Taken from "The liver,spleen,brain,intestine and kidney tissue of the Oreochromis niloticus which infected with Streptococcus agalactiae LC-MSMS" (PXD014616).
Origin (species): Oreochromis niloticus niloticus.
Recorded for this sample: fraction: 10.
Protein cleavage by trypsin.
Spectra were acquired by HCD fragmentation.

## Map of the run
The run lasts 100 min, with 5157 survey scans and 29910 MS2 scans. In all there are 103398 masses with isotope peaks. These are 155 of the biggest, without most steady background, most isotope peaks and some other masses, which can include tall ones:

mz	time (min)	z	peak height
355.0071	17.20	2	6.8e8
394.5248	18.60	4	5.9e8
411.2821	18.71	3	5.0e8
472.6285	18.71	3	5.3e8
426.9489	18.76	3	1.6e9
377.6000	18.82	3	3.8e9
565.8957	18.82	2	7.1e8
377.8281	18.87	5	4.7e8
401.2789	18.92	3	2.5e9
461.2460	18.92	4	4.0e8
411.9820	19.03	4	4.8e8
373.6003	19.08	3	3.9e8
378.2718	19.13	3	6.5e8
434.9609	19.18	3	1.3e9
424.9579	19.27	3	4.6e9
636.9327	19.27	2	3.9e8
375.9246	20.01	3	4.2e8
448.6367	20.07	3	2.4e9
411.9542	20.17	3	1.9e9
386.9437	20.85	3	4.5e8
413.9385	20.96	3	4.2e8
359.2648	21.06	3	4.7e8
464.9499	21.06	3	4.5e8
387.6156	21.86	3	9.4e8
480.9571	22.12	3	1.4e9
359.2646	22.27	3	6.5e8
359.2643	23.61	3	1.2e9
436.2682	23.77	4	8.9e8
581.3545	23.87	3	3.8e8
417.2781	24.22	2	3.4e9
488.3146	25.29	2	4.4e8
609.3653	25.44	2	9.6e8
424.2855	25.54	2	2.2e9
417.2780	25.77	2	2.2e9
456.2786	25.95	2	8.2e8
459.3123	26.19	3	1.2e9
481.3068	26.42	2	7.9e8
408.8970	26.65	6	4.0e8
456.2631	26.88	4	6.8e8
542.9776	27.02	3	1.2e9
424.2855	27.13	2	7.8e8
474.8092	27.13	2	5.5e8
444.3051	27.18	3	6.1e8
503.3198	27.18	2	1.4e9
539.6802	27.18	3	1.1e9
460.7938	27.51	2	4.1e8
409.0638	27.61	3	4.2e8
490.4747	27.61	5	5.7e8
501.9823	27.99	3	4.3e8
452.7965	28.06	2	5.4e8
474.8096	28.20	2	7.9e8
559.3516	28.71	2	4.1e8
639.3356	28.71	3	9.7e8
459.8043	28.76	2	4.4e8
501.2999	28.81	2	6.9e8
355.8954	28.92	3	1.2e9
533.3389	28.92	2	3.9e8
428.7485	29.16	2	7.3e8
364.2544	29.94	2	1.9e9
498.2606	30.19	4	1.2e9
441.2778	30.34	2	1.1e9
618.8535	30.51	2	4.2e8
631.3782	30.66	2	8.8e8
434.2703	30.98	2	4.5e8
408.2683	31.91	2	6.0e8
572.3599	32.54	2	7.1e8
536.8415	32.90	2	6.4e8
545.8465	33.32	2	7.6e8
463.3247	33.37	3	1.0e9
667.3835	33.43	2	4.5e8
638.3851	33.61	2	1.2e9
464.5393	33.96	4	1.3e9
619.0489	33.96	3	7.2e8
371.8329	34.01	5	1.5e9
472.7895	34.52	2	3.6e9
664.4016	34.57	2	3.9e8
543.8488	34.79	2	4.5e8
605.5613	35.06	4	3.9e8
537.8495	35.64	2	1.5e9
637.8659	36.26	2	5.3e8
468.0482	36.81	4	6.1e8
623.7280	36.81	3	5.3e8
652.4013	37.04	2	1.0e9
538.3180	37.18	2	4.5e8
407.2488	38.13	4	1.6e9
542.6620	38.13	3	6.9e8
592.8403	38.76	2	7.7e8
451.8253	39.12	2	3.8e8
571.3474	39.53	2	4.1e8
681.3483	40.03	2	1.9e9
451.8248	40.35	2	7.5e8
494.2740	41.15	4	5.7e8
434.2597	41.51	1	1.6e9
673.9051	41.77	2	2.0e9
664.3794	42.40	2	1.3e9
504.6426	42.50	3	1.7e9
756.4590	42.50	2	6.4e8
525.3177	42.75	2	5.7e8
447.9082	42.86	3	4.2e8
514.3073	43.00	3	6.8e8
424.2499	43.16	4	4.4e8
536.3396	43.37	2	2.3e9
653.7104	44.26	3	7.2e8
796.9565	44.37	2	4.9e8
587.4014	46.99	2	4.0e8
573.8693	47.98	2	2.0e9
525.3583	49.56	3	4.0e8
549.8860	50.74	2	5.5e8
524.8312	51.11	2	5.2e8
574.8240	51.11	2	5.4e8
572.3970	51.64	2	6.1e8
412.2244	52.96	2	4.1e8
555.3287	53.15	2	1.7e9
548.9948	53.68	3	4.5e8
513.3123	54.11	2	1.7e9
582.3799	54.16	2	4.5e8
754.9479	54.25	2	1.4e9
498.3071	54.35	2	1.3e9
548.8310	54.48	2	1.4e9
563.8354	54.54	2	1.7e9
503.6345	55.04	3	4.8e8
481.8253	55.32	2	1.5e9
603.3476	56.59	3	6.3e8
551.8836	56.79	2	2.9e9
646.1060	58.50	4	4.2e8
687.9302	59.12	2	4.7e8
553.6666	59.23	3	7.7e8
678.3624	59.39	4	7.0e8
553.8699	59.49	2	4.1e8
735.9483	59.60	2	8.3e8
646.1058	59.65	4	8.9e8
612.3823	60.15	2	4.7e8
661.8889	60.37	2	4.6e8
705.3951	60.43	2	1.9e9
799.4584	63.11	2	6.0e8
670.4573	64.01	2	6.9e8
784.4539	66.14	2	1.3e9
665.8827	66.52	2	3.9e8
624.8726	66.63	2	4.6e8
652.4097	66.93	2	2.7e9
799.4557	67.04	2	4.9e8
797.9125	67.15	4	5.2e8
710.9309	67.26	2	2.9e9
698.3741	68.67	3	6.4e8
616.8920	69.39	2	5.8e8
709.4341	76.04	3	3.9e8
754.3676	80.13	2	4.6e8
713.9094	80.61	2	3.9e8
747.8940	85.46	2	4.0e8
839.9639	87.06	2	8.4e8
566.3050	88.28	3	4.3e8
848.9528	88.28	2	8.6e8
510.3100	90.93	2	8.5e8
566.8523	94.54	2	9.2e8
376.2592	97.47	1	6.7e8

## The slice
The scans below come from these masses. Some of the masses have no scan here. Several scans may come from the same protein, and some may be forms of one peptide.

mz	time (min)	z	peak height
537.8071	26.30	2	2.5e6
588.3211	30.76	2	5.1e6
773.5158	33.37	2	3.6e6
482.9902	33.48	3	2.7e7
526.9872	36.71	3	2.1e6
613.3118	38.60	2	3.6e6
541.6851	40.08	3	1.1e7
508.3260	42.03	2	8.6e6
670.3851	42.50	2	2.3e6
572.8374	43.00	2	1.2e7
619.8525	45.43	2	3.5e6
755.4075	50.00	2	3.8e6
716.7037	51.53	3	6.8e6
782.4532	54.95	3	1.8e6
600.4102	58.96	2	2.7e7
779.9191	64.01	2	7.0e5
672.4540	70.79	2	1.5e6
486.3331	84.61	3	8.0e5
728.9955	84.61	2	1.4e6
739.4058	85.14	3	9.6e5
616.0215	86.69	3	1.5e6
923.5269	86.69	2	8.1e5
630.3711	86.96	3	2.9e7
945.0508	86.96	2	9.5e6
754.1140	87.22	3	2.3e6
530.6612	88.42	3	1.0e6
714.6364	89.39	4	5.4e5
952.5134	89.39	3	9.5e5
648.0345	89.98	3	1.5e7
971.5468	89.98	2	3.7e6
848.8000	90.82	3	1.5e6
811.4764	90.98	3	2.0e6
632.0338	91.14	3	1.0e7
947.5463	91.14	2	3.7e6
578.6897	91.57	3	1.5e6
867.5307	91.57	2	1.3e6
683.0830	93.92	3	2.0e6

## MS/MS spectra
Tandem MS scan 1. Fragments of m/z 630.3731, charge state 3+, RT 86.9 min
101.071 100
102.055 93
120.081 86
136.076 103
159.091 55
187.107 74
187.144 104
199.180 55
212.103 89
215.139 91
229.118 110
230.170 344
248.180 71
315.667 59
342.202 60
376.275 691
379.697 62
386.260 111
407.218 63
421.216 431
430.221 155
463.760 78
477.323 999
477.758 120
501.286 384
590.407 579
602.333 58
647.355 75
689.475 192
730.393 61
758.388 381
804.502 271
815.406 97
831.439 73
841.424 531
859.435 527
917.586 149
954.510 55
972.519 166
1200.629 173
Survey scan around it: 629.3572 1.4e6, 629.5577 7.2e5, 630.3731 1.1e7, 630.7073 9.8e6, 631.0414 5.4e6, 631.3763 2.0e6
Fragment matches: {"477.32": "y2", "376.28": "y1", "590.41": "y3", "841.42": "b6-H2O", "859.44": "b6", "501.29": "b3", "758.39": "b5", "230.17": "whole tag", "804.50": "y5", "689.48": "y4", "1200.63": "b9", "972.52": "b7", "917.59": "y6", "386.26": "b2", "229.12": "internal ID", "187.14": "internal TI-CO", "101.07": "imm. Q", "102.06": "imm. E", "215.14": "internal TI", "831.44": "a6", "730.39": "a5", "342.20": "internal IID", "954.51": "b7-H2O"}
Potential peptides:
  (+229.16)-GVDEQTIIDVLTK(+229.16) - very strong
Protein: Annexin (ANXA2, I3KDQ2)

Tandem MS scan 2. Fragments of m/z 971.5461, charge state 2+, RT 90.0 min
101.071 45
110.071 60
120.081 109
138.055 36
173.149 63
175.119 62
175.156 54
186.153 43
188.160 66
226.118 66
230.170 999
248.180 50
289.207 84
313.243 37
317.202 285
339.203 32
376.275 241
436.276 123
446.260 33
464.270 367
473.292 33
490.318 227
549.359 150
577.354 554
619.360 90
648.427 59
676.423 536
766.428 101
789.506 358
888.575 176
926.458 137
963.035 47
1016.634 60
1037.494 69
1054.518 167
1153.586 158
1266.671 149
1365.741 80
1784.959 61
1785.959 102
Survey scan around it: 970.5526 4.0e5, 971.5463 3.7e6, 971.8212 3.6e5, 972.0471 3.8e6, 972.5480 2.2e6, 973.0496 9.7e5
Fragment matches: {"230.17": "whole tag", "577.35": "b3", "676.42": "b4", "464.27": "b2", "789.51": "b5", "317.20": "b1", "376.28": "y1", "490.32": "y2", "888.58": "b6", "1054.52": "y6", "1153.59": "y7", "549.36": "a3", "1266.67": "y8", "926.46": "y5", "436.28": "a2", "120.08": "imm. F", "766.43": "y4", "619.36": "y3", "289.21": "a1", "1365.74": "y9", "1037.49": "y6-NH3", "1016.63": "b7", "648.43": "a4", "963.04": "p-NH3^2", "101.07": "imm. Q", "473.29": "y2-NH3", "446.26": "b2-H2O"}
Potential peptides:
  (+229.16)-SFLVLVQC(+57.02)FENK(+229.16) - very strong
Protein: Annexin (ANXA2, I3KDQ2)

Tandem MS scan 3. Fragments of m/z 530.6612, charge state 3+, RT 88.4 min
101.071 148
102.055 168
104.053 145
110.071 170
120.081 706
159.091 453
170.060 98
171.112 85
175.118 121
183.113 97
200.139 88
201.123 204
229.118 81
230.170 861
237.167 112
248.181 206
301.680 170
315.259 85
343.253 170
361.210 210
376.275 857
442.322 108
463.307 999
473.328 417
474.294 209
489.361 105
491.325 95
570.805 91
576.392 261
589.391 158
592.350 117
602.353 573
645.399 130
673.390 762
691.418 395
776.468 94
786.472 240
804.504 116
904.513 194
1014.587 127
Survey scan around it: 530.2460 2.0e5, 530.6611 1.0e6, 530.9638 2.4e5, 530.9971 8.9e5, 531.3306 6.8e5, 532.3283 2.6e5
Fragment matches: {"463.31": "y2", "230.17": "whole tag", "376.28": "y1", "673.39": "b4", "602.35": "b3", "691.42": "y4", "576.39": "y3", "786.47": "b5", "361.21": "b1", "474.29": "b2", "201.12": "internal IS", "101.07": "imm. Q", "104.05": "imm. M", "645.40": "a4", "1014.59": "b7", "804.50": "y5", "183.11": "internal IS-H2O", "229.12": "internal LD"}
Potential peptides:
  (+229.16)-MLQALLDISK(+229.16) - very strong
Protein: Microsomal triglyceride transfer protein (MTTP, I3KAW4)

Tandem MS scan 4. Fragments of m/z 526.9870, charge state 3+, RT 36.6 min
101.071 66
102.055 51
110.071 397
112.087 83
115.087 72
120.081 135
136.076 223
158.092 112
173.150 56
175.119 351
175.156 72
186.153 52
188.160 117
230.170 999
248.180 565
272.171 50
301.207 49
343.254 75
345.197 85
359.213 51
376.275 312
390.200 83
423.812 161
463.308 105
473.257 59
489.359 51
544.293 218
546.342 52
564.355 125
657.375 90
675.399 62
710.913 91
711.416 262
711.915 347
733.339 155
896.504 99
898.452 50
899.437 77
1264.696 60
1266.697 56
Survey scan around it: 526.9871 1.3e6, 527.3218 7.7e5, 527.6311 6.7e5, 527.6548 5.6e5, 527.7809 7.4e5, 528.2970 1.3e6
Fragment matches: {"230.17": "whole tag", "376.28": "y1", "423.81": "y3^2", "733.34": "b4", "390.20": "b1", "102.06": "imm. E"}
Potential peptides:
  (+229.16)-C(+57.02)EVDLK(+229.16)K(+229.16) - very weak
Protein: Annexin (ANXA2, I3KDQ2), if the peptide is right

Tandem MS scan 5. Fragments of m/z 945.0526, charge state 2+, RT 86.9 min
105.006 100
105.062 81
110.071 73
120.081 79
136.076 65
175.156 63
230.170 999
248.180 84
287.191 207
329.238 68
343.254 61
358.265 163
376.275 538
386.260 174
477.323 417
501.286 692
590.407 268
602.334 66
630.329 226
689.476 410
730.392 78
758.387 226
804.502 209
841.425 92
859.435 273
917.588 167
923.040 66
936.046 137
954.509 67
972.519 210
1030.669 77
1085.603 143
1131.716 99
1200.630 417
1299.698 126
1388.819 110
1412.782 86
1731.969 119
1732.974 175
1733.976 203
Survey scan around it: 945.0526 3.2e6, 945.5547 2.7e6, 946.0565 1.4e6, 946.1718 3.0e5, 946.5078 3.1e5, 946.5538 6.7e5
The same neutral mass as scan 1, in a different charge state and at about the same time. The peaks in common include that scan's b7, b9, y1, y2, y3, y4, y5 and y6.
Fragment matches: {"230.17": "whole tag", "501.29": "b3", "376.28": "y1", "477.32": "y2", "1200.63": "b9", "689.48": "y4", "859.44": "b6", "590.41": "y3", "630.33": "b4", "758.39": "b5", "972.52": "b7", "804.50": "y5", "287.19": "b1", "386.26": "b2", "917.59": "y6", "358.27": "a2", "1085.60": "b8", "936.05": "p-H2O^2", "1299.70": "b10", "1388.82": "y10", "1131.72": "y8", "841.43": "b6-H2O", "1412.78": "b11", "730.39": "a5", "1030.67": "y7", "954.51": "b7-H2O", "602.33": "a4"}
Potential peptides:
  (+229.16)-GVDEQTIIDVLTK(+229.16) - very strong
Protein: Annexin (ANXA2, I3KDQ2)

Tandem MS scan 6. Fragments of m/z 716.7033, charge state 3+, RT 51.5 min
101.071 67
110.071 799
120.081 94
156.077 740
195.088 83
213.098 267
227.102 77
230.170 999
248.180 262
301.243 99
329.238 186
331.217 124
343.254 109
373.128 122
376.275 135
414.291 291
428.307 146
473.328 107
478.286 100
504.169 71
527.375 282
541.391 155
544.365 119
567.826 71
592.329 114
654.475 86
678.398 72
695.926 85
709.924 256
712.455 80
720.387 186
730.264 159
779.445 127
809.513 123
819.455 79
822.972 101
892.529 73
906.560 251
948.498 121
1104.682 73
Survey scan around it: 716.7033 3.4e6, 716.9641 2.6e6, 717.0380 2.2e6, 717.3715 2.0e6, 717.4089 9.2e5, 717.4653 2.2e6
Fragment matches: {"230.17": "whole tag", "110.07": "imm. H", "156.08": "y1", "213.10": "y2", "709.92": "b8^2", "720.39": "b4", "730.26": "y6", "331.22": "b1", "373.13": "y3", "948.50": "b6", "592.33": "b3", "822.97": "b10^2", "478.29": "b2", "120.08": "imm. F", "195.09": "y2-H2O", "819.46": "b5", "227.10": "internal PE", "504.17": "y4", "101.07": "imm. Q"}
Potential peptides:
  (+229.16)-TFNQVEIK(+229.16)PEMC(+57.02)GH - very strong
Protein: 40S ribosomal protein S15 (RPS15, A0A669D4F5)

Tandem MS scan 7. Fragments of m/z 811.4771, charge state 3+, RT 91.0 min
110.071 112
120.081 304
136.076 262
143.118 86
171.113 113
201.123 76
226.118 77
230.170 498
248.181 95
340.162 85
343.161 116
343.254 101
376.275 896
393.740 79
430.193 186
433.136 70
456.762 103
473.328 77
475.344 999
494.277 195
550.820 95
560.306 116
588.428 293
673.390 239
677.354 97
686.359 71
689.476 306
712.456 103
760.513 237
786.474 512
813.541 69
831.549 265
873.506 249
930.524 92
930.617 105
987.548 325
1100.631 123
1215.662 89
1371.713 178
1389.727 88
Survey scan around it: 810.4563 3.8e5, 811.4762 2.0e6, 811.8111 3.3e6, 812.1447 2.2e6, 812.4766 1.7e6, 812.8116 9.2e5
Fragment matches: {"475.34": "y2", "376.28": "y1", "786.47": "b5", "230.17": "whole tag", "987.55": "b8", "689.48": "y4", "588.43": "y3", "831.55": "y6", "873.51": "b6", "673.39": "b4", "760.51": "y5", "1371.71": "b12-H2O", "1100.63": "b9", "343.16": "internal GGLD", "560.31": "b3", "171.11": "internal GL", "930.62": "y7", "343.25": "b1", "930.52": "b7", "1215.66": "b10", "1389.73": "b12", "143.12": "internal GL-CO", "201.12": "internal LS", "813.54": "y6-H2O"}
Potential peptides:
  (+229.16)-IGC(+57.02)LLSGGLDSSLVAATLVK(+229.16) - very strong
Protein: Asparagine synthetase [glutamine-hydrolyzing] (ASNS, I3KUD9)

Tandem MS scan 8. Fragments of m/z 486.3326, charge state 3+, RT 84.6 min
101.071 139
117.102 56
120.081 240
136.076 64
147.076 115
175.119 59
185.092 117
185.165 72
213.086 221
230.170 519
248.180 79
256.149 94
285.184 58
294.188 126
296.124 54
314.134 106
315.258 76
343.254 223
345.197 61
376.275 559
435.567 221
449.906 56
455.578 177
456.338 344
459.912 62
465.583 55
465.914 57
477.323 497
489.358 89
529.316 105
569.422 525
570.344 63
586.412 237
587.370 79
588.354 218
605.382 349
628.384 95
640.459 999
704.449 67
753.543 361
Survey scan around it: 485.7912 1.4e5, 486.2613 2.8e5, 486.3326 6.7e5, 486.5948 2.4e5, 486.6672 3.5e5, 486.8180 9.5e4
Fragment matches: {"640.46": "b4", "376.28": "y1", "569.42": "b3", "230.17": "whole tag", "477.32": "y2", "753.54": "b5", "605.38": "y3", "456.34": "b2", "343.25": "b1", "588.35": "y3-NH3", "101.07": "imm. Q", "294.19": "y3-H2O^2", "587.37": "y3-H2O", "315.26": "a1", "704.45": "y4"}
Potential peptides:
  (+229.16)-LLLALVQTK(+229.16) - very strong
Protein: Annexin (ANXA2, I3KDQ2)

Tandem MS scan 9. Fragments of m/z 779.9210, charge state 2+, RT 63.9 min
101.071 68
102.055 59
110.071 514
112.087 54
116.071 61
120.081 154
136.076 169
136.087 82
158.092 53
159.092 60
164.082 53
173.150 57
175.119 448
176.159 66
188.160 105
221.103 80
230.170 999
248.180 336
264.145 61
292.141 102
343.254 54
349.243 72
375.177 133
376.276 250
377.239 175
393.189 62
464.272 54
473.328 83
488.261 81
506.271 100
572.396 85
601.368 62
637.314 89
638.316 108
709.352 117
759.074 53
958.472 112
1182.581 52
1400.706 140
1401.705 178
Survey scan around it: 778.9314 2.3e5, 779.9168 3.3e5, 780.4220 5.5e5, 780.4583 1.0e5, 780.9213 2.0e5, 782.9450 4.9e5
Fragment matches: {"230.17": "whole tag", "175.12": "y1", "377.24": "b1", "136.08": "imm. Y", "120.08": "imm. F", "958.47": "b6", "349.24": "a1", "601.37": "y5", "102.06": "imm. E", "464.27": "b2", "112.09": "imm. R-NH3", "158.09": "y1-NH3"}
Potential peptides:
  (+229.16)-FSYTTEVLVDR - strong
Protein: Microsomal triglyceride transfer protein (MTTP, I3KAW4)

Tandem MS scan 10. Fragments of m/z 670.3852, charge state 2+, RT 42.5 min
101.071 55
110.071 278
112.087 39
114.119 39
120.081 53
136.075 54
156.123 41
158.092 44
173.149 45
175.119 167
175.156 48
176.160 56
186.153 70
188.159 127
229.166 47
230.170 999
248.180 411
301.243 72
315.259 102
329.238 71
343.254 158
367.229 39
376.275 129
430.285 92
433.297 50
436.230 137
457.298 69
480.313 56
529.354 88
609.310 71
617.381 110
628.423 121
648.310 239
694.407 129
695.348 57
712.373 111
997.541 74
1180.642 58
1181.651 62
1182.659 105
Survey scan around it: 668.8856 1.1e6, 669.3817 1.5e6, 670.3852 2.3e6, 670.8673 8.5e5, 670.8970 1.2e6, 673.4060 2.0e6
Fragment matches: {"230.17": "whole tag", "376.28": "y1", "617.38": "y4", "609.31": "b3", "136.08": "imm. Y", "433.30": "y2"}
Potential peptides:
  (+229.16)-YESLPSGK(+229.16) selected as M+1 - moderate
Protein: Microsomal triglyceride transfer protein (MTTP, I3KAW4), if the peptide is right

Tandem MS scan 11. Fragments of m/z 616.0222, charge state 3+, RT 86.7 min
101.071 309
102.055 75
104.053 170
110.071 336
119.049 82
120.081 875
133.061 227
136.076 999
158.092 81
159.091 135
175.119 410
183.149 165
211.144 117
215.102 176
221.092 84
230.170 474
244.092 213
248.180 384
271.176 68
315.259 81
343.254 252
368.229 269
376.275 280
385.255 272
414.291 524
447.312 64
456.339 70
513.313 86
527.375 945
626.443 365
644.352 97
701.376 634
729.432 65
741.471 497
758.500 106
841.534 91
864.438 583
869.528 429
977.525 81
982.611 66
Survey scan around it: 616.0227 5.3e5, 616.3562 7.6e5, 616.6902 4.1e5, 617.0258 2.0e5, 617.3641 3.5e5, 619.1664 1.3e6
Fragment matches: {"136.08": "imm. Y", "527.38": "b3", "701.38": "y6", "864.44": "y7", "414.29": "b2", "741.47": "b5", "230.17": "whole tag", "869.53": "b6", "175.12": "y1", "626.44": "b4", "101.07": "imm. Q", "385.26": "y3", "368.23": "y3-NH3", "343.25": "b1", "244.09": "internal DQ", "215.10": "internal VD", "104.05": "imm. M", "183.15": "internal PL-CO", "211.14": "internal PL", "644.35": "y5", "841.53": "a6", "513.31": "y4", "221.09": "internal YG", "977.53": "y8", "158.09": "y1-NH3", "315.26": "a1", "271.18": "y2-NH3", "982.61": "b7"}
Potential peptides:
  (+229.16)-LAIVDQLYGMQPLR - very strong
Protein: Asparagine synthetase [glutamine-hydrolyzing] (ASNS, I3KUD9)

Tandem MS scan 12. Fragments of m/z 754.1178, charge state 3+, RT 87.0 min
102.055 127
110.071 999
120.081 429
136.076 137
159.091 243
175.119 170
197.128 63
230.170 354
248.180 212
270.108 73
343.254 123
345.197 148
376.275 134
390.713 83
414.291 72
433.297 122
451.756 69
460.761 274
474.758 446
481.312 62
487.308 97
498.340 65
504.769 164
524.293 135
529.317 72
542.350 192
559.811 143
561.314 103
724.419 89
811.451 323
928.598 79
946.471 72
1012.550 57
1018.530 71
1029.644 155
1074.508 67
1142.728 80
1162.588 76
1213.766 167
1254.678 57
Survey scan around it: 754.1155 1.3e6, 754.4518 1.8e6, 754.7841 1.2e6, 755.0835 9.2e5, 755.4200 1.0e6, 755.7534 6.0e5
Fragment matches: {"110.07": "imm. H", "474.76": "b7^2", "120.08": "imm. F", "230.17": "whole tag", "811.45": "b6", "542.35": "b3", "175.12": "y1", "1213.77": "y11", "1029.64": "y9", "559.81": "b9^2", "524.29": "b8^2", "343.25": "b1", "1142.73": "y10", "928.60": "y8", "270.11": "internal PGD", "414.29": "b2", "498.34": "y4", "481.31": "y4-NH3"}
Potential peptides:
  (+229.16)-LAQPGDHVAITGIFLPLLR - very strong
Protein: DNA replication licensing factor MCM7 (MCM7, A0A669D380)

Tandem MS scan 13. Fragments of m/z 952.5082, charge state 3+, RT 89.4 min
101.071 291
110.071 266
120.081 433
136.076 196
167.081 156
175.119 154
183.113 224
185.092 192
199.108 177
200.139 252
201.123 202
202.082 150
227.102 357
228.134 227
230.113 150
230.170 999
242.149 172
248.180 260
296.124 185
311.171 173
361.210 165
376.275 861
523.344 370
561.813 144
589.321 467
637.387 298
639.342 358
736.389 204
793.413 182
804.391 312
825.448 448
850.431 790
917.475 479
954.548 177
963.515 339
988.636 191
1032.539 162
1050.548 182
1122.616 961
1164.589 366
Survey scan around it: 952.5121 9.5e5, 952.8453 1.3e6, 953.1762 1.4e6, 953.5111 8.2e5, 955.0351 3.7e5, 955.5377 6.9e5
Fragment matches: {"230.17": "whole tag", "1122.62": "y8", "376.28": "y1", "850.43": "b6", "589.32": "b3", "825.45": "y5", "120.08": "imm. F", "523.34": "y2", "1164.59": "b9", "963.52": "b7", "637.39": "y3", "101.07": "imm. Q", "200.14": "internal NL-CO", "228.13": "internal NL", "183.11": "internal LS-H2O", "736.39": "b4", "201.12": "internal LS", "185.09": "internal PS", "793.41": "b5", "1050.55": "b8", "242.15": "internal LQ", "361.21": "b1", "1032.54": "b8-H2O", "167.08": "internal PS-H2O", "202.08": "internal SN", "230.11": "internal TQ", "561.81": "y8^2"}
Potential peptides:
  (+229.16)-MLDFGGLSNLQVTQPSIGMNFK(+229.16) - very strong
Protein: Small ribosomal subunit protein eS17 (LOC100699764, A0A669ETL5)

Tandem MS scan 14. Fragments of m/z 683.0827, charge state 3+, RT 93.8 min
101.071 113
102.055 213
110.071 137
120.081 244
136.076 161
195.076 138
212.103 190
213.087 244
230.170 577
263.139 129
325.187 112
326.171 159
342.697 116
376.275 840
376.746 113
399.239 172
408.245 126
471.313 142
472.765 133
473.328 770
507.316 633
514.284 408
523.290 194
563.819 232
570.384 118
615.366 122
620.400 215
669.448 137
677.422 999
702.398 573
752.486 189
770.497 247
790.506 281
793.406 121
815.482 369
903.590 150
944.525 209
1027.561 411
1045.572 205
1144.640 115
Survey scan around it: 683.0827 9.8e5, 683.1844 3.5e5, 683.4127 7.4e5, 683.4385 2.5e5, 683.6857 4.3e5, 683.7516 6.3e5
Fragment matches: {"677.42": "y4", "376.28": "y1", "507.32": "y2", "230.17": "whole tag", "702.40": "b6", "1027.56": "b9-H2O", "815.48": "b7", "790.51": "y5", "620.40": "y3", "102.06": "imm. E", "944.53": "b8", "1045.57": "b9", "903.59": "y6", "471.31": "b3", "615.37": "b5", "1144.64": "b10"}
Potential peptides:
  (+229.16)-GALSGSLETVILGLMK(+229.16) - very strong
Protein: Annexin (ANXA2, I3KDQ2)

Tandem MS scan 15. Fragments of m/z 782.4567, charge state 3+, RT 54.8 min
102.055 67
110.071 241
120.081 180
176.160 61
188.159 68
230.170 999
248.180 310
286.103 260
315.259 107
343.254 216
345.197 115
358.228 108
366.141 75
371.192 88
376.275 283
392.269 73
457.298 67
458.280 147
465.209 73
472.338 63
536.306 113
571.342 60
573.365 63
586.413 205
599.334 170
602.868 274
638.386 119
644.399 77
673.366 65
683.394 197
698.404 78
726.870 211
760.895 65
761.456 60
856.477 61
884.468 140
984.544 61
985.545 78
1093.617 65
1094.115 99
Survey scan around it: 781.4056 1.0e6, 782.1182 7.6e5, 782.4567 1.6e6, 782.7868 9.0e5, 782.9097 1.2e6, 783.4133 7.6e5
Fragment matches: {"230.17": "whole tag", "376.28": "y1", "343.25": "b1", "586.41": "y3", "315.26": "a1", "457.30": "b2", "102.06": "imm. E", "472.34": "y4^2"}
Potential peptides:
  (+229.16)-LNIDC(+57.02)QEVAEK(+229.16)PIK(+229.16) selected as M+1 - moderate
Protein: Collagen alpha-1(XII) chain (col12a1a, I3JMU3), if the peptide is right

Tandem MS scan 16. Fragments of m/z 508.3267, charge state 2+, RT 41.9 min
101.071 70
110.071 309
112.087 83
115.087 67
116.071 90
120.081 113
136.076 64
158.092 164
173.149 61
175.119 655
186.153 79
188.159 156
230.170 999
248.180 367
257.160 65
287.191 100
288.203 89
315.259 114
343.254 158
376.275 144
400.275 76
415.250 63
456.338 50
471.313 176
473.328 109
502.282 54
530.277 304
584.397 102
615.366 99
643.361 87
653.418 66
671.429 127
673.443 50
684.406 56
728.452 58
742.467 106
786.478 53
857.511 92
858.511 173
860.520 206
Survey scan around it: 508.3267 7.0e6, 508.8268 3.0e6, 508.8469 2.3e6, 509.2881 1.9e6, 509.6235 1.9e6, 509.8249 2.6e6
Fragment matches: -
Potential peptides: unidentified

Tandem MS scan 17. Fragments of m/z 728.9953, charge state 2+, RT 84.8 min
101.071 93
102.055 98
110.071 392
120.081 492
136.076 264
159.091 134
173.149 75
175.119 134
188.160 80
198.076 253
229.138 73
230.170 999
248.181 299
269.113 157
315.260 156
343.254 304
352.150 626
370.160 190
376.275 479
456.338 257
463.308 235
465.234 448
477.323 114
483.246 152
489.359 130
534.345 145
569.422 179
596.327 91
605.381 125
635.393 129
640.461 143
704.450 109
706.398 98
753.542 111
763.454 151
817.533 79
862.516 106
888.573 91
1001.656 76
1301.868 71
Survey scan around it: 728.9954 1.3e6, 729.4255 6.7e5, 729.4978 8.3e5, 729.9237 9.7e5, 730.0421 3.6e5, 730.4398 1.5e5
The same neutral mass as scan 8, at another charge and at about the same time. Recurring here: scan 8's b2, b3, b4, b5, y1, y2, y3 and y4.
Fragment matches: {"230.17": "whole tag", "376.28": "y1", "343.25": "b1", "456.34": "b2", "569.42": "b3", "315.26": "a1", "640.46": "b4", "605.38": "y3", "477.32": "y2", "753.54": "b5", "704.45": "y4", "101.07": "imm. Q", "888.57": "y6", "817.53": "y5", "1001.66": "y7"}
Potential peptides:
  (+229.16)-LLLALVQTK(+229.16) - very strong
Protein: Annexin (ANXA2, I3KDQ2)

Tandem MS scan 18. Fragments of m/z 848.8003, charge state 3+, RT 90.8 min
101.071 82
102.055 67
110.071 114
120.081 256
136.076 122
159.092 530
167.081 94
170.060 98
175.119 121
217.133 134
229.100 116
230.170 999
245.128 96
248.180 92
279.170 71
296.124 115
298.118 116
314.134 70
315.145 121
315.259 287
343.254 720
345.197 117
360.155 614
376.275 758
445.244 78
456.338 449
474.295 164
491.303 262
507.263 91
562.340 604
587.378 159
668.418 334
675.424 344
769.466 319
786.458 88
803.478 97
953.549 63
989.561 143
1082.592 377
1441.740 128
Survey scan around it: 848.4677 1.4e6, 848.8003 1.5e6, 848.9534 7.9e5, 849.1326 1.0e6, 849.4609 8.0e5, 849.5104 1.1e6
Fragment matches: {"230.17": "whole tag", "376.28": "y1", "343.25": "b1", "360.16": "internal PFD", "562.34": "y3", "159.09": "imm. W", "456.34": "b2", "1082.59": "b8", "675.42": "y4", "668.42": "b4", "769.47": "b5", "315.26": "a1", "491.30": "y2", "120.08": "imm. F", "989.56": "y6", "217.13": "internal PF-CO", "1441.74": "b11", "315.15": "internal WQ", "296.12": "internal PDT-H2O", "803.48": "y5", "245.13": "internal PF", "786.46": "y5-NH3", "101.07": "imm. Q", "314.13": "internal PDT", "102.06": "imm. E", "953.55": "b7"}
Potential peptides:
  (+229.16)-LLPDTPSEPFDIWQIADK(+229.16) selected as M+1 - very strong
Protein: Collagen alpha-1(XII) chain (col12a1a, I3JMU3)

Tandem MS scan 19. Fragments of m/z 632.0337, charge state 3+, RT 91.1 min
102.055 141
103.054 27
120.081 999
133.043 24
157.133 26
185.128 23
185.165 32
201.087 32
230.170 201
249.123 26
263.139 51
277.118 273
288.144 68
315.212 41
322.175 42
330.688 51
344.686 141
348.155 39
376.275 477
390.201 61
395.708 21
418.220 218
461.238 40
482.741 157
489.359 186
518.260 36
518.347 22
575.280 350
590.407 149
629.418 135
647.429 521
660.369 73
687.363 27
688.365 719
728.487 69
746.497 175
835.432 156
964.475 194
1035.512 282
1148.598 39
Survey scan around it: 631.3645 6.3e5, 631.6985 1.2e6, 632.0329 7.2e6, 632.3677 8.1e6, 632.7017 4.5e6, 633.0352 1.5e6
Fragment matches: {"120.08": "imm. F", "688.37": "b4", "647.43": "y4", "376.28": "y1", "575.28": "b3", "1035.51": "b7", "277.12": "internal FE", "230.17": "whole tag", "964.48": "b6", "489.36": "y2", "746.50": "y5", "835.43": "b5", "590.41": "y3", "102.06": "imm. E", "629.42": "y4-H2O", "660.37": "a4", "728.49": "y5-H2O", "390.20": "b1", "315.21": "y4-H2O^2", "461.24": "b2", "1148.60": "b8", "348.16": "internal FEA", "201.09": "internal EA", "249.12": "internal FE-CO", "157.13": "internal AL-CO", "133.04": "imm. C(cam)", "185.13": "internal AL"}
Potential peptides:
  (+229.16)-C(+57.02)ANIFEALVGTLK(+229.16) - very strong
Protein: Costars family protein ABRACL (HECA, I3JE33)

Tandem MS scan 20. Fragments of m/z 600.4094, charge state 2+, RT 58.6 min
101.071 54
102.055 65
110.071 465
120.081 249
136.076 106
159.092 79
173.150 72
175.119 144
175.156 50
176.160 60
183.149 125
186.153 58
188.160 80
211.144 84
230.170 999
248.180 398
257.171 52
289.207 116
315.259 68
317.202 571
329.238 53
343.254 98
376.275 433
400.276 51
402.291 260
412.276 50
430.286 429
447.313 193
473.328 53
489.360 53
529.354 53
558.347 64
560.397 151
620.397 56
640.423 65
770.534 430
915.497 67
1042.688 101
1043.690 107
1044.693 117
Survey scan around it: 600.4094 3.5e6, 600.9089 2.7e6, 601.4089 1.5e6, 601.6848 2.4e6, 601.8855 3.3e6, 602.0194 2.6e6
Fragment matches: {"230.17": "whole tag", "317.20": "b1", "376.28": "y1", "770.53": "y5", "430.29": "b2", "402.29": "a2", "447.31": "y2", "560.40": "y3", "289.21": "a1", "640.42": "b4", "412.28": "b2-H2O"}
Potential peptides:
  (+229.16)-SIPILAK(+229.16) - strong
Protein: Ubiquitin-conjugating enzyme E2 variant 2 (UBE2V2, A0A669B509)

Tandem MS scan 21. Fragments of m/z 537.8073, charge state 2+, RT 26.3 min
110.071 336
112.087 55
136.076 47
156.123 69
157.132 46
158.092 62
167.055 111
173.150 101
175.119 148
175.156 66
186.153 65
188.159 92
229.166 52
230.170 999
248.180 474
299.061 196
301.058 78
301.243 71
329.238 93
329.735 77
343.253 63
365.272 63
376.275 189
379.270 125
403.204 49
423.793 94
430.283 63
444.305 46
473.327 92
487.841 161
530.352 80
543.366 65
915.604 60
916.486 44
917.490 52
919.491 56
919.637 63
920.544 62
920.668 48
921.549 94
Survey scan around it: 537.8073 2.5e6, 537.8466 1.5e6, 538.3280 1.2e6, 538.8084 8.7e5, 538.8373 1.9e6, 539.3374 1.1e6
Fragment matches: {"230.17": "whole tag", "175.12": "y1", "329.24": "b1", "301.24": "a1", "543.37": "b3", "430.28": "b2", "158.09": "y1-NH3", "112.09": "imm. R-NH3", "403.20": "y3"}
Potential peptides:
  (+229.16)-VTLENNR - weak
Protein: 5-azacytidine induced 2 (azi2, I3JJK9), if the peptide is right

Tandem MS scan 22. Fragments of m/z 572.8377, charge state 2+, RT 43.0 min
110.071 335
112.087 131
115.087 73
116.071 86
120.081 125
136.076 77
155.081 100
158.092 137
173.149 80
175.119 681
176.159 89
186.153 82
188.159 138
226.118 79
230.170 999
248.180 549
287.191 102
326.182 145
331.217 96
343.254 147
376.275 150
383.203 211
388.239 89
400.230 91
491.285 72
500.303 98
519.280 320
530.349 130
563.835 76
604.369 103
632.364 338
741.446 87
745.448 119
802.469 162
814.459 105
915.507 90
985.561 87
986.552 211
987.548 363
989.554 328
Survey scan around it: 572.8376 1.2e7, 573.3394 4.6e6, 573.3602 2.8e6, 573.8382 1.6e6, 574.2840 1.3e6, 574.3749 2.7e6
Fragment matches: {"230.17": "whole tag", "175.12": "y1", "632.36": "b4", "519.28": "b3", "383.20": "y4-NH3", "802.47": "b6", "326.18": "y3-NH3", "158.09": "y1-NH3", "112.09": "imm. R-NH3", "745.45": "b5", "814.46": "y8", "604.37": "a4", "331.22": "b1", "400.23": "y4", "388.24": "b2", "226.12": "internal GPA", "563.84": "p-H2O^2", "491.29": "a3"}
Potential peptides:
  (+229.16)-TGMIIGPAR - very strong
Protein: Ubiquitin-conjugating enzyme E2 variant 2 (UBE2V2, A0A669B509)

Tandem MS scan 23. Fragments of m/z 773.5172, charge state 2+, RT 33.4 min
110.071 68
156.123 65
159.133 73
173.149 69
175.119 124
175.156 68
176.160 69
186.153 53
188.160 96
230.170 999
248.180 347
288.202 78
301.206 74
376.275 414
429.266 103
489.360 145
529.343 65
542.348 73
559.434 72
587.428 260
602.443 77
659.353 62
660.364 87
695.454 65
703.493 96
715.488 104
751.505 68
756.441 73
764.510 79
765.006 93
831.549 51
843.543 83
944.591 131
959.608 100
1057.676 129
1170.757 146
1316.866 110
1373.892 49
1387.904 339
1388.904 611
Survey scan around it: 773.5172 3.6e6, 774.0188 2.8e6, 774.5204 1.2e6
Fragment matches: {"230.17": "whole tag", "376.28": "y1", "587.43": "b1", "1170.76": "b6", "489.36": "y2", "944.59": "b4", "1057.68": "b5", "715.49": "b2", "959.61": "y6", "703.49": "y4", "765.01": "p-NH3^2", "843.54": "b3", "764.51": "p-H2O^2", "602.44": "y3", "559.43": "a1", "529.34": "b5^2", "831.55": "y5"}
Potential peptides:
  (+229.16)-K(+229.16)QQTLLK(+229.16) - very strong
Protein: 40S ribosomal protein S15 (RPS15, A0A669D4F5)

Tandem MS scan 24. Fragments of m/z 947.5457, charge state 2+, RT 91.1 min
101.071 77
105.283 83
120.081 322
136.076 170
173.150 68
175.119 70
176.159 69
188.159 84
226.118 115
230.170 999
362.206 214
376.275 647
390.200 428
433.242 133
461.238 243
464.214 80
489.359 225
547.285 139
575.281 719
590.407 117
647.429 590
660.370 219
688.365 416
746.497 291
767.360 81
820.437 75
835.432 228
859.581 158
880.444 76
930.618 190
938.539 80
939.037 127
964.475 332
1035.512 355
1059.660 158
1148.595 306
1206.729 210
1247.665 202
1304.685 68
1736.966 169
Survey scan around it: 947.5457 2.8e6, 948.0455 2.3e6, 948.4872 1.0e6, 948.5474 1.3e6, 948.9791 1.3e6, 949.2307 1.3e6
Same neutral mass as scan 19, at another charge and at about the same time. Recurring here: scan 19's b6, b7, b8, y1, y2, y3, y4 and y5.
Fragment matches: {"230.17": "whole tag", "575.28": "b3", "376.28": "y1", "647.43": "y4", "390.20": "b1", "688.37": "b4", "1035.51": "b7", "964.48": "b6", "120.08": "imm. F", "1148.60": "b8", "746.50": "y5", "461.24": "b2", "835.43": "b5", "489.36": "y2", "660.37": "a4", "362.21": "a1", "1206.73": "y9", "1247.67": "b9", "930.62": "y7", "859.58": "y6", "1059.66": "y8", "547.29": "a3", "433.24": "a2", "939.04": "p-NH3^2", "590.41": "y3", "938.54": "p-H2O^2", "1304.69": "b10"}
Potential peptides:
  (+229.16)-C(+57.02)ANIFEALVGTLK(+229.16) - very strong
Protein: Costars family protein ABRACL (HECA, I3JE33)

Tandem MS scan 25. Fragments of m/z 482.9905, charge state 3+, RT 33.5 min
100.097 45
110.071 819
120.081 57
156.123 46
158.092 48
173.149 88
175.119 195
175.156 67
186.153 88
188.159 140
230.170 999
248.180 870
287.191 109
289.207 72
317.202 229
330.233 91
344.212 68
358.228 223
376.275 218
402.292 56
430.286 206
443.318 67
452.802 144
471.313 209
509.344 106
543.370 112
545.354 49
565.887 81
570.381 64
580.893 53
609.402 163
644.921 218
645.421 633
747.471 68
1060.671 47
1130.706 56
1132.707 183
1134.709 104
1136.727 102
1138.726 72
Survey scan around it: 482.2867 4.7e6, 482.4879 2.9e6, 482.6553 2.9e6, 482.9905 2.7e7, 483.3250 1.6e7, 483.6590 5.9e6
Fragment matches: {"230.17": "whole tag", "317.20": "b1", "376.28": "y1", "430.29": "b2", "452.80": "y4^2", "543.37": "b3", "509.34": "y5^2", "565.89": "y6^2", "289.21": "a1", "402.29": "a2"}
Potential peptides:
  (+229.16)-SILGK(+229.16)NK(+229.16) - moderate
Protein: Microsomal triglyceride transfer protein (MTTP, I3KAW4), if the peptide is right

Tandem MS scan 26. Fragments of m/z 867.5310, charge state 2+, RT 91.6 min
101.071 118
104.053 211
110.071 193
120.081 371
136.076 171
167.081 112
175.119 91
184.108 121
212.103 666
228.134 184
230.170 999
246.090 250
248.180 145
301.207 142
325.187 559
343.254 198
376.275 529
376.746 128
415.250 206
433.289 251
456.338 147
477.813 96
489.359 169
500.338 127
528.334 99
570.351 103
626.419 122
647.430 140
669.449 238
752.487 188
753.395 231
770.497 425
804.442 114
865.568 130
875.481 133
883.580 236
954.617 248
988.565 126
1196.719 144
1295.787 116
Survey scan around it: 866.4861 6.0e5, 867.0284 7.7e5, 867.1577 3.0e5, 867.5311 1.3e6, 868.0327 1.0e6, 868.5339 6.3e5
Relative to scan 24, the neutral mass is about 160.03 Da lighter. Shared peaks include that scan's y1, y2 and y4. Shifted by that mass: that scan's b2 to 301.21 (b1 here), b3 to 415.25 (b2 here), b4 to 528.33 (b3 here), b6 to 804.44 (b5 here), b7 to 875.48 (b6 here).
Fragment matches: {"230.17": "whole tag", "376.28": "y1", "120.08": "imm. F", "415.25": "b2", "489.36": "y2", "301.21": "b1", "647.43": "y4", "875.48": "b6", "500.34": "a3", "988.57": "b7", "804.44": "b5", "528.33": "b3"}
Potential peptides:
  (+229.16)-ANIFEALVGTLK(+229.16) - very strong
Protein: Costars family protein ABRACL (HECA, I3JE33)

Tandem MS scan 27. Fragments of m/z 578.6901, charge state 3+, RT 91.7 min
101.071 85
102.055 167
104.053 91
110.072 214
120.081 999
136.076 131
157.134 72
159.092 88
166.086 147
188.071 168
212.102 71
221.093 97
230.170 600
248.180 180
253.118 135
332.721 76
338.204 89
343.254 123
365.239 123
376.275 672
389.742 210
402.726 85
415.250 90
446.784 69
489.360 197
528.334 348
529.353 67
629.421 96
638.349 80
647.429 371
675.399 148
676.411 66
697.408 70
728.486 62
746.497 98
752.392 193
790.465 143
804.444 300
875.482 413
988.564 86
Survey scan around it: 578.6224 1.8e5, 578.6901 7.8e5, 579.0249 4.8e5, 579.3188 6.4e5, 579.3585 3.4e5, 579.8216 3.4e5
The same neutral mass as scan 26, in a different charge state and at about the same time. Recurring here: that scan's b2, b3, b5, b6, b7, y1, y2 and y4.
Fragment matches: {"120.08": "imm. F", "376.28": "y1", "230.17": "whole tag", "875.48": "b6", "647.43": "y4", "528.33": "b3", "804.44": "b5", "489.36": "y2", "102.06": "imm. E", "675.40": "b4", "365.24": "y5-NH3^2", "746.50": "y5", "629.42": "y4-H2O", "415.25": "b2", "988.56": "b7", "728.49": "y5-H2O"}
Potential peptides:
  (+229.16)-ANIFEALVGTLK(+229.16) - very strong
Protein: Costars family protein ABRACL (HECA, I3JE33)

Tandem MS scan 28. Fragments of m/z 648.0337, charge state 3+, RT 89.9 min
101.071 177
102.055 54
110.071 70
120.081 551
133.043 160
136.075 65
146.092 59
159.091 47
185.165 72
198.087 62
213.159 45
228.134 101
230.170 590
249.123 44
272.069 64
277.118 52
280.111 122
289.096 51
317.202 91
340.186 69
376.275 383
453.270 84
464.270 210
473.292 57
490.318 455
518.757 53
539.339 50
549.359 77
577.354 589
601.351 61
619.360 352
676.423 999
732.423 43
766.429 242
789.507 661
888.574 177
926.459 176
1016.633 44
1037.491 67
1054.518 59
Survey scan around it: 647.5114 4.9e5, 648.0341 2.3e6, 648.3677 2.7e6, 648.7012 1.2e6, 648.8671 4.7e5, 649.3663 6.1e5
Same neutral mass as scan 2, in a different charge state and at about the same time. Shared peaks include scan 2's b6, b7, y1, y2, y3, y4, y5 and y6.
Fragment matches: {"676.42": "b4", "789.51": "b5", "230.17": "whole tag", "577.35": "b3", "120.08": "imm. F", "490.32": "y2", "376.28": "y1", "619.36": "y3", "766.43": "y4", "464.27": "b2", "888.57": "b6", "101.07": "imm. Q", "926.46": "y5", "133.04": "imm. C(cam)", "228.13": "internal VQ", "317.20": "b1", "549.36": "a3", "185.17": "internal LV-CO", "1037.49": "y6-NH3", "601.35": "y3-H2O", "1054.52": "y6", "473.29": "y2-NH3", "102.06": "imm. E", "518.76": "y6-H2O^2", "277.12": "internal FE", "289.10": "internal QC(+57.02)", "213.16": "internal LV", "1016.63": "b7", "249.12": "internal FE-CO"}
Potential peptides:
  (+229.16)-SFLVLVQC(+57.02)FENK(+229.16) - very strong
Protein: Annexin (ANXA2, I3KDQ2)

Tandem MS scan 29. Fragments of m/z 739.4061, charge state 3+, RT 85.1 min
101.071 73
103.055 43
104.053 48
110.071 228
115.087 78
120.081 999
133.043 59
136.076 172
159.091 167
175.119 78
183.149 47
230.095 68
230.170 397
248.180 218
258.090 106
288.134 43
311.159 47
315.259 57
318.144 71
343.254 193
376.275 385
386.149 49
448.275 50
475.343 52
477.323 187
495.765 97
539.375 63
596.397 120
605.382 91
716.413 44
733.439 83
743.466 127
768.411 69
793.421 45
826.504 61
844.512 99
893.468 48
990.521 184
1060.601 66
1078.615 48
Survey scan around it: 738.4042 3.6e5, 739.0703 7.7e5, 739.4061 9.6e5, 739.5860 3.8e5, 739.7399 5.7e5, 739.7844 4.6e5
Fragment matches: {"120.08": "imm. F", "230.17": "whole tag", "376.28": "y1", "343.25": "b1", "477.32": "y2", "990.52": "y6", "743.47": "b5", "596.40": "b4", "258.09": "internal PC(+57.02)", "844.51": "b6", "495.77": "y6^2", "605.38": "y3", "733.44": "y4", "101.07": "imm. Q", "230.10": "internal PC(+57.02)-CO", "1060.60": "b8-H2O", "539.38": "b3", "826.50": "b6-H2O", "133.04": "imm. C(cam)", "315.26": "a1", "386.15": "internal PC(+57.02)Q", "893.47": "y5", "1078.62": "b8", "716.41": "y4-NH3"}
Potential peptides:
  (+229.16)-LPVGFTFSFPC(+57.02)QQTK(+229.16) selected as M+1 - very strong
Protein: hexokinase (LOC100693640, A0A669EX35)

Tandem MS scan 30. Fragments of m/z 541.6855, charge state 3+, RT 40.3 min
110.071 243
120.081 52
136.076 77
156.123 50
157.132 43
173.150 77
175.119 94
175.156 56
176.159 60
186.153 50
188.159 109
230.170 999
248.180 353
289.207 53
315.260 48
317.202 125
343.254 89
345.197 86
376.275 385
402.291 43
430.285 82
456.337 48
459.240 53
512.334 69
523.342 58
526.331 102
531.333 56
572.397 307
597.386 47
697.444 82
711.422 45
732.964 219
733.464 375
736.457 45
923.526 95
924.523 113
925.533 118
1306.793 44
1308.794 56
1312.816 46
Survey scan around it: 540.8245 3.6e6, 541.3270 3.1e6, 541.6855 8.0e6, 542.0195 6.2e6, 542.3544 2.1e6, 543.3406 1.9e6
Fragment matches: {"230.17": "whole tag", "376.28": "y1", "572.40": "y3", "317.20": "b1", "526.33": "b5^2", "430.29": "b2", "136.08": "imm. Y", "531.33": "b3", "289.21": "a1", "597.39": "y6^2", "402.29": "a2"}
Potential peptides:
  (+229.16)-SITYK(+229.16)PVK(+229.16) - very strong
Protein: 40S ribosomal protein S15 (RPS15, A0A669D4F5)

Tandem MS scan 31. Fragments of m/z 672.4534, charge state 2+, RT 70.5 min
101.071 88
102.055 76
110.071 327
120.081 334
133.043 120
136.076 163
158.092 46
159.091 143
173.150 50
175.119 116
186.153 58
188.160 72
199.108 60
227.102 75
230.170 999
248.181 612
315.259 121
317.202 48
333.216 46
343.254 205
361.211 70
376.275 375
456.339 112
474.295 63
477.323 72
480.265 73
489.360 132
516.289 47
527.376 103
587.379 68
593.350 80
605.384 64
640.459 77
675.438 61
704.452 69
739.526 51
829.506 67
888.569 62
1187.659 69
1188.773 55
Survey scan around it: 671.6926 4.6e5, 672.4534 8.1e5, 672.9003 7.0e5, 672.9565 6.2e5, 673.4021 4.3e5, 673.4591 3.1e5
Compared with scan 8, this peptide measures about 113.08 Da lighter. Recurring here: that scan's b1, b2, y1, y2, y3 and y4. Moved by the same mass: that scan's b4 to 527.38 (b3 here), b5 to 640.46 (b4 here).
Fragment matches: {"230.17": "whole tag", "376.28": "y1", "343.25": "b1", "315.26": "a1", "456.34": "b2", "527.38": "b3", "101.07": "imm. Q", "640.46": "b4", "477.32": "y2", "704.45": "y4", "605.38": "y3", "888.57": "y6", "739.53": "b5"}
Potential peptides:
  (+229.16)-LLALVQTK(+229.16) - very strong
Protein: Annexin (ANXA2, I3KDQ2)

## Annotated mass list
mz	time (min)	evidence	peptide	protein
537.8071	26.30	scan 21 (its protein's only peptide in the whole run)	(+229.16)-VTLENNR (only a guess)	azi2, if the peptide is right (rests on one peptide)
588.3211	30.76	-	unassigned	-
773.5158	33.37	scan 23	(+229.16)-K(+229.16)QQTLLK(+229.16)	RPS15
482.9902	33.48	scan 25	(+229.16)-SILGK(+229.16)NK(+229.16) (uncertain)	MTTP, if the peptide is right
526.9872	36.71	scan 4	(+229.16)-C(+57.02)EVDLK(+229.16)K(+229.16) (only a guess)	ANXA2, if the peptide is right
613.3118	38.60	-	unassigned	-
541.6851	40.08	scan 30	(+229.16)-SITYK(+229.16)PVK(+229.16)	RPS15
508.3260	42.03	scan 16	unassigned	-
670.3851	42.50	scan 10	(+229.16)-YESLPSGK(+229.16) selected as M+1 (uncertain)	MTTP, if the peptide is right
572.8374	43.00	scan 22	(+229.16)-TGMIIGPAR	UBE2V2
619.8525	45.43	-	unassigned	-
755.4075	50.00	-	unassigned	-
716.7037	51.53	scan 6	(+229.16)-TFNQVEIK(+229.16)PEMC(+57.02)GH	RPS15
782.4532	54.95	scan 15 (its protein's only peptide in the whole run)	(+229.16)-LNIDC(+57.02)QEVAEK(+229.16)PIK(+229.16) selected as M+1 (uncertain)	col12a1a, if the peptide is right (rests on one peptide)
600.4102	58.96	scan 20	(+229.16)-SIPILAK(+229.16)	UBE2V2
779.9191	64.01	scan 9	(+229.16)-FSYTTEVLVDR	MTTP
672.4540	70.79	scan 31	(+229.16)-LLALVQTK(+229.16)	ANXA2
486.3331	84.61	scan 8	(+229.16)-LLLALVQTK(+229.16)	ANXA2
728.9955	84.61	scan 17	(+229.16)-LLLALVQTK(+229.16)	ANXA2
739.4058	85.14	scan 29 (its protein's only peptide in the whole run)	(+229.16)-LPVGFTFSFPC(+57.02)QQTK(+229.16) selected as M+1	hexokinase (A0A669EX35) (rests on one peptide)
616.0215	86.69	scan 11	(+229.16)-LAIVDQLYGMQPLR	ASNS
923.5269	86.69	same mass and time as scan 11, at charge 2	(+229.16)-LAIVDQLYGMQPLR	ASNS
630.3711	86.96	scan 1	(+229.16)-GVDEQTIIDVLTK(+229.16)	ANXA2
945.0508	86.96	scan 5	(+229.16)-GVDEQTIIDVLTK(+229.16)	ANXA2
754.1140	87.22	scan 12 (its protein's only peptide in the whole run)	(+229.16)-LAQPGDHVAITGIFLPLLR	MCM7 (rests on one peptide)
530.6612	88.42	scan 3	(+229.16)-MLQALLDISK(+229.16)	MTTP
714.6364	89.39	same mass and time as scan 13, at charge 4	(+229.16)-MLDFGGLSNLQVTQPSIGMNFK(+229.16)	Small ribosomal subunit protein eS17 (A0A669ETL5)
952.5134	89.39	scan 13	(+229.16)-MLDFGGLSNLQVTQPSIGMNFK(+229.16)	Small ribosomal subunit protein eS17 (A0A669ETL5)
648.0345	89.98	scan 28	(+229.16)-SFLVLVQC(+57.02)FENK(+229.16)	ANXA2
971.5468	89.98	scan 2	(+229.16)-SFLVLVQC(+57.02)FENK(+229.16)	ANXA2
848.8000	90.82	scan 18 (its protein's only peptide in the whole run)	(+229.16)-LLPDTPSEPFDIWQIADK(+229.16) selected as M+1	col12a1a (rests on one peptide)
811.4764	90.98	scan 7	(+229.16)-IGC(+57.02)LLSGGLDSSLVAATLVK(+229.16)	ASNS
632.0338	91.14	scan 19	(+229.16)-C(+57.02)ANIFEALVGTLK(+229.16)	HECA
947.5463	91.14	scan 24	(+229.16)-C(+57.02)ANIFEALVGTLK(+229.16)	HECA
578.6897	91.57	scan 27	(+229.16)-ANIFEALVGTLK(+229.16)	HECA
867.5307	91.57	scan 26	(+229.16)-ANIFEALVGTLK(+229.16)	HECA
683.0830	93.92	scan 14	(+229.16)-GALSGSLETVILGLMK(+229.16)	ANXA2

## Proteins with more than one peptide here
- Scans 1, 2, 5, 8, 14, 17, 28 and 31: 5 peptides of Annexin (ANXA2, I3KDQ2). These scans cover residues 59-71, 98-113, 179-187 and 264-275 of its 348 residues. Scan 4 may belong here too.
- Scans 3 and 9: 2 peptides of Microsomal triglyceride transfer protein (MTTP, I3KAW4). These scans cover residues 36-46 and 407-416 of its 886 residues. Scans 10 and 25 may belong here too.
- Scans 6, 23 and 30: 3 peptides of 40S ribosomal protein S15 (RPS15, A0A669D4F5). These scans cover residues 77-83, 126-139 and 145-152 of its 170 residues.
- Scans 7 and 11: 2 peptides of Asparagine synthetase [glutamine-hydrolyzing] (ASNS, I3KUD9). These scans cover residues 57-70 and 260-279 of its 568 residues.
- Scans 19, 24, 26 and 27: 2 peptides of Costars family protein ABRACL (HECA, I3JE33). These scans cover residues 39-51 of its 81 residues.
- Scans 20 and 22: 2 peptides of Ubiquitin-conjugating enzyme E2 variant 2 (UBE2V2, A0A669B509). These scans cover residues 50-58 and 105-111 of its 148 residues.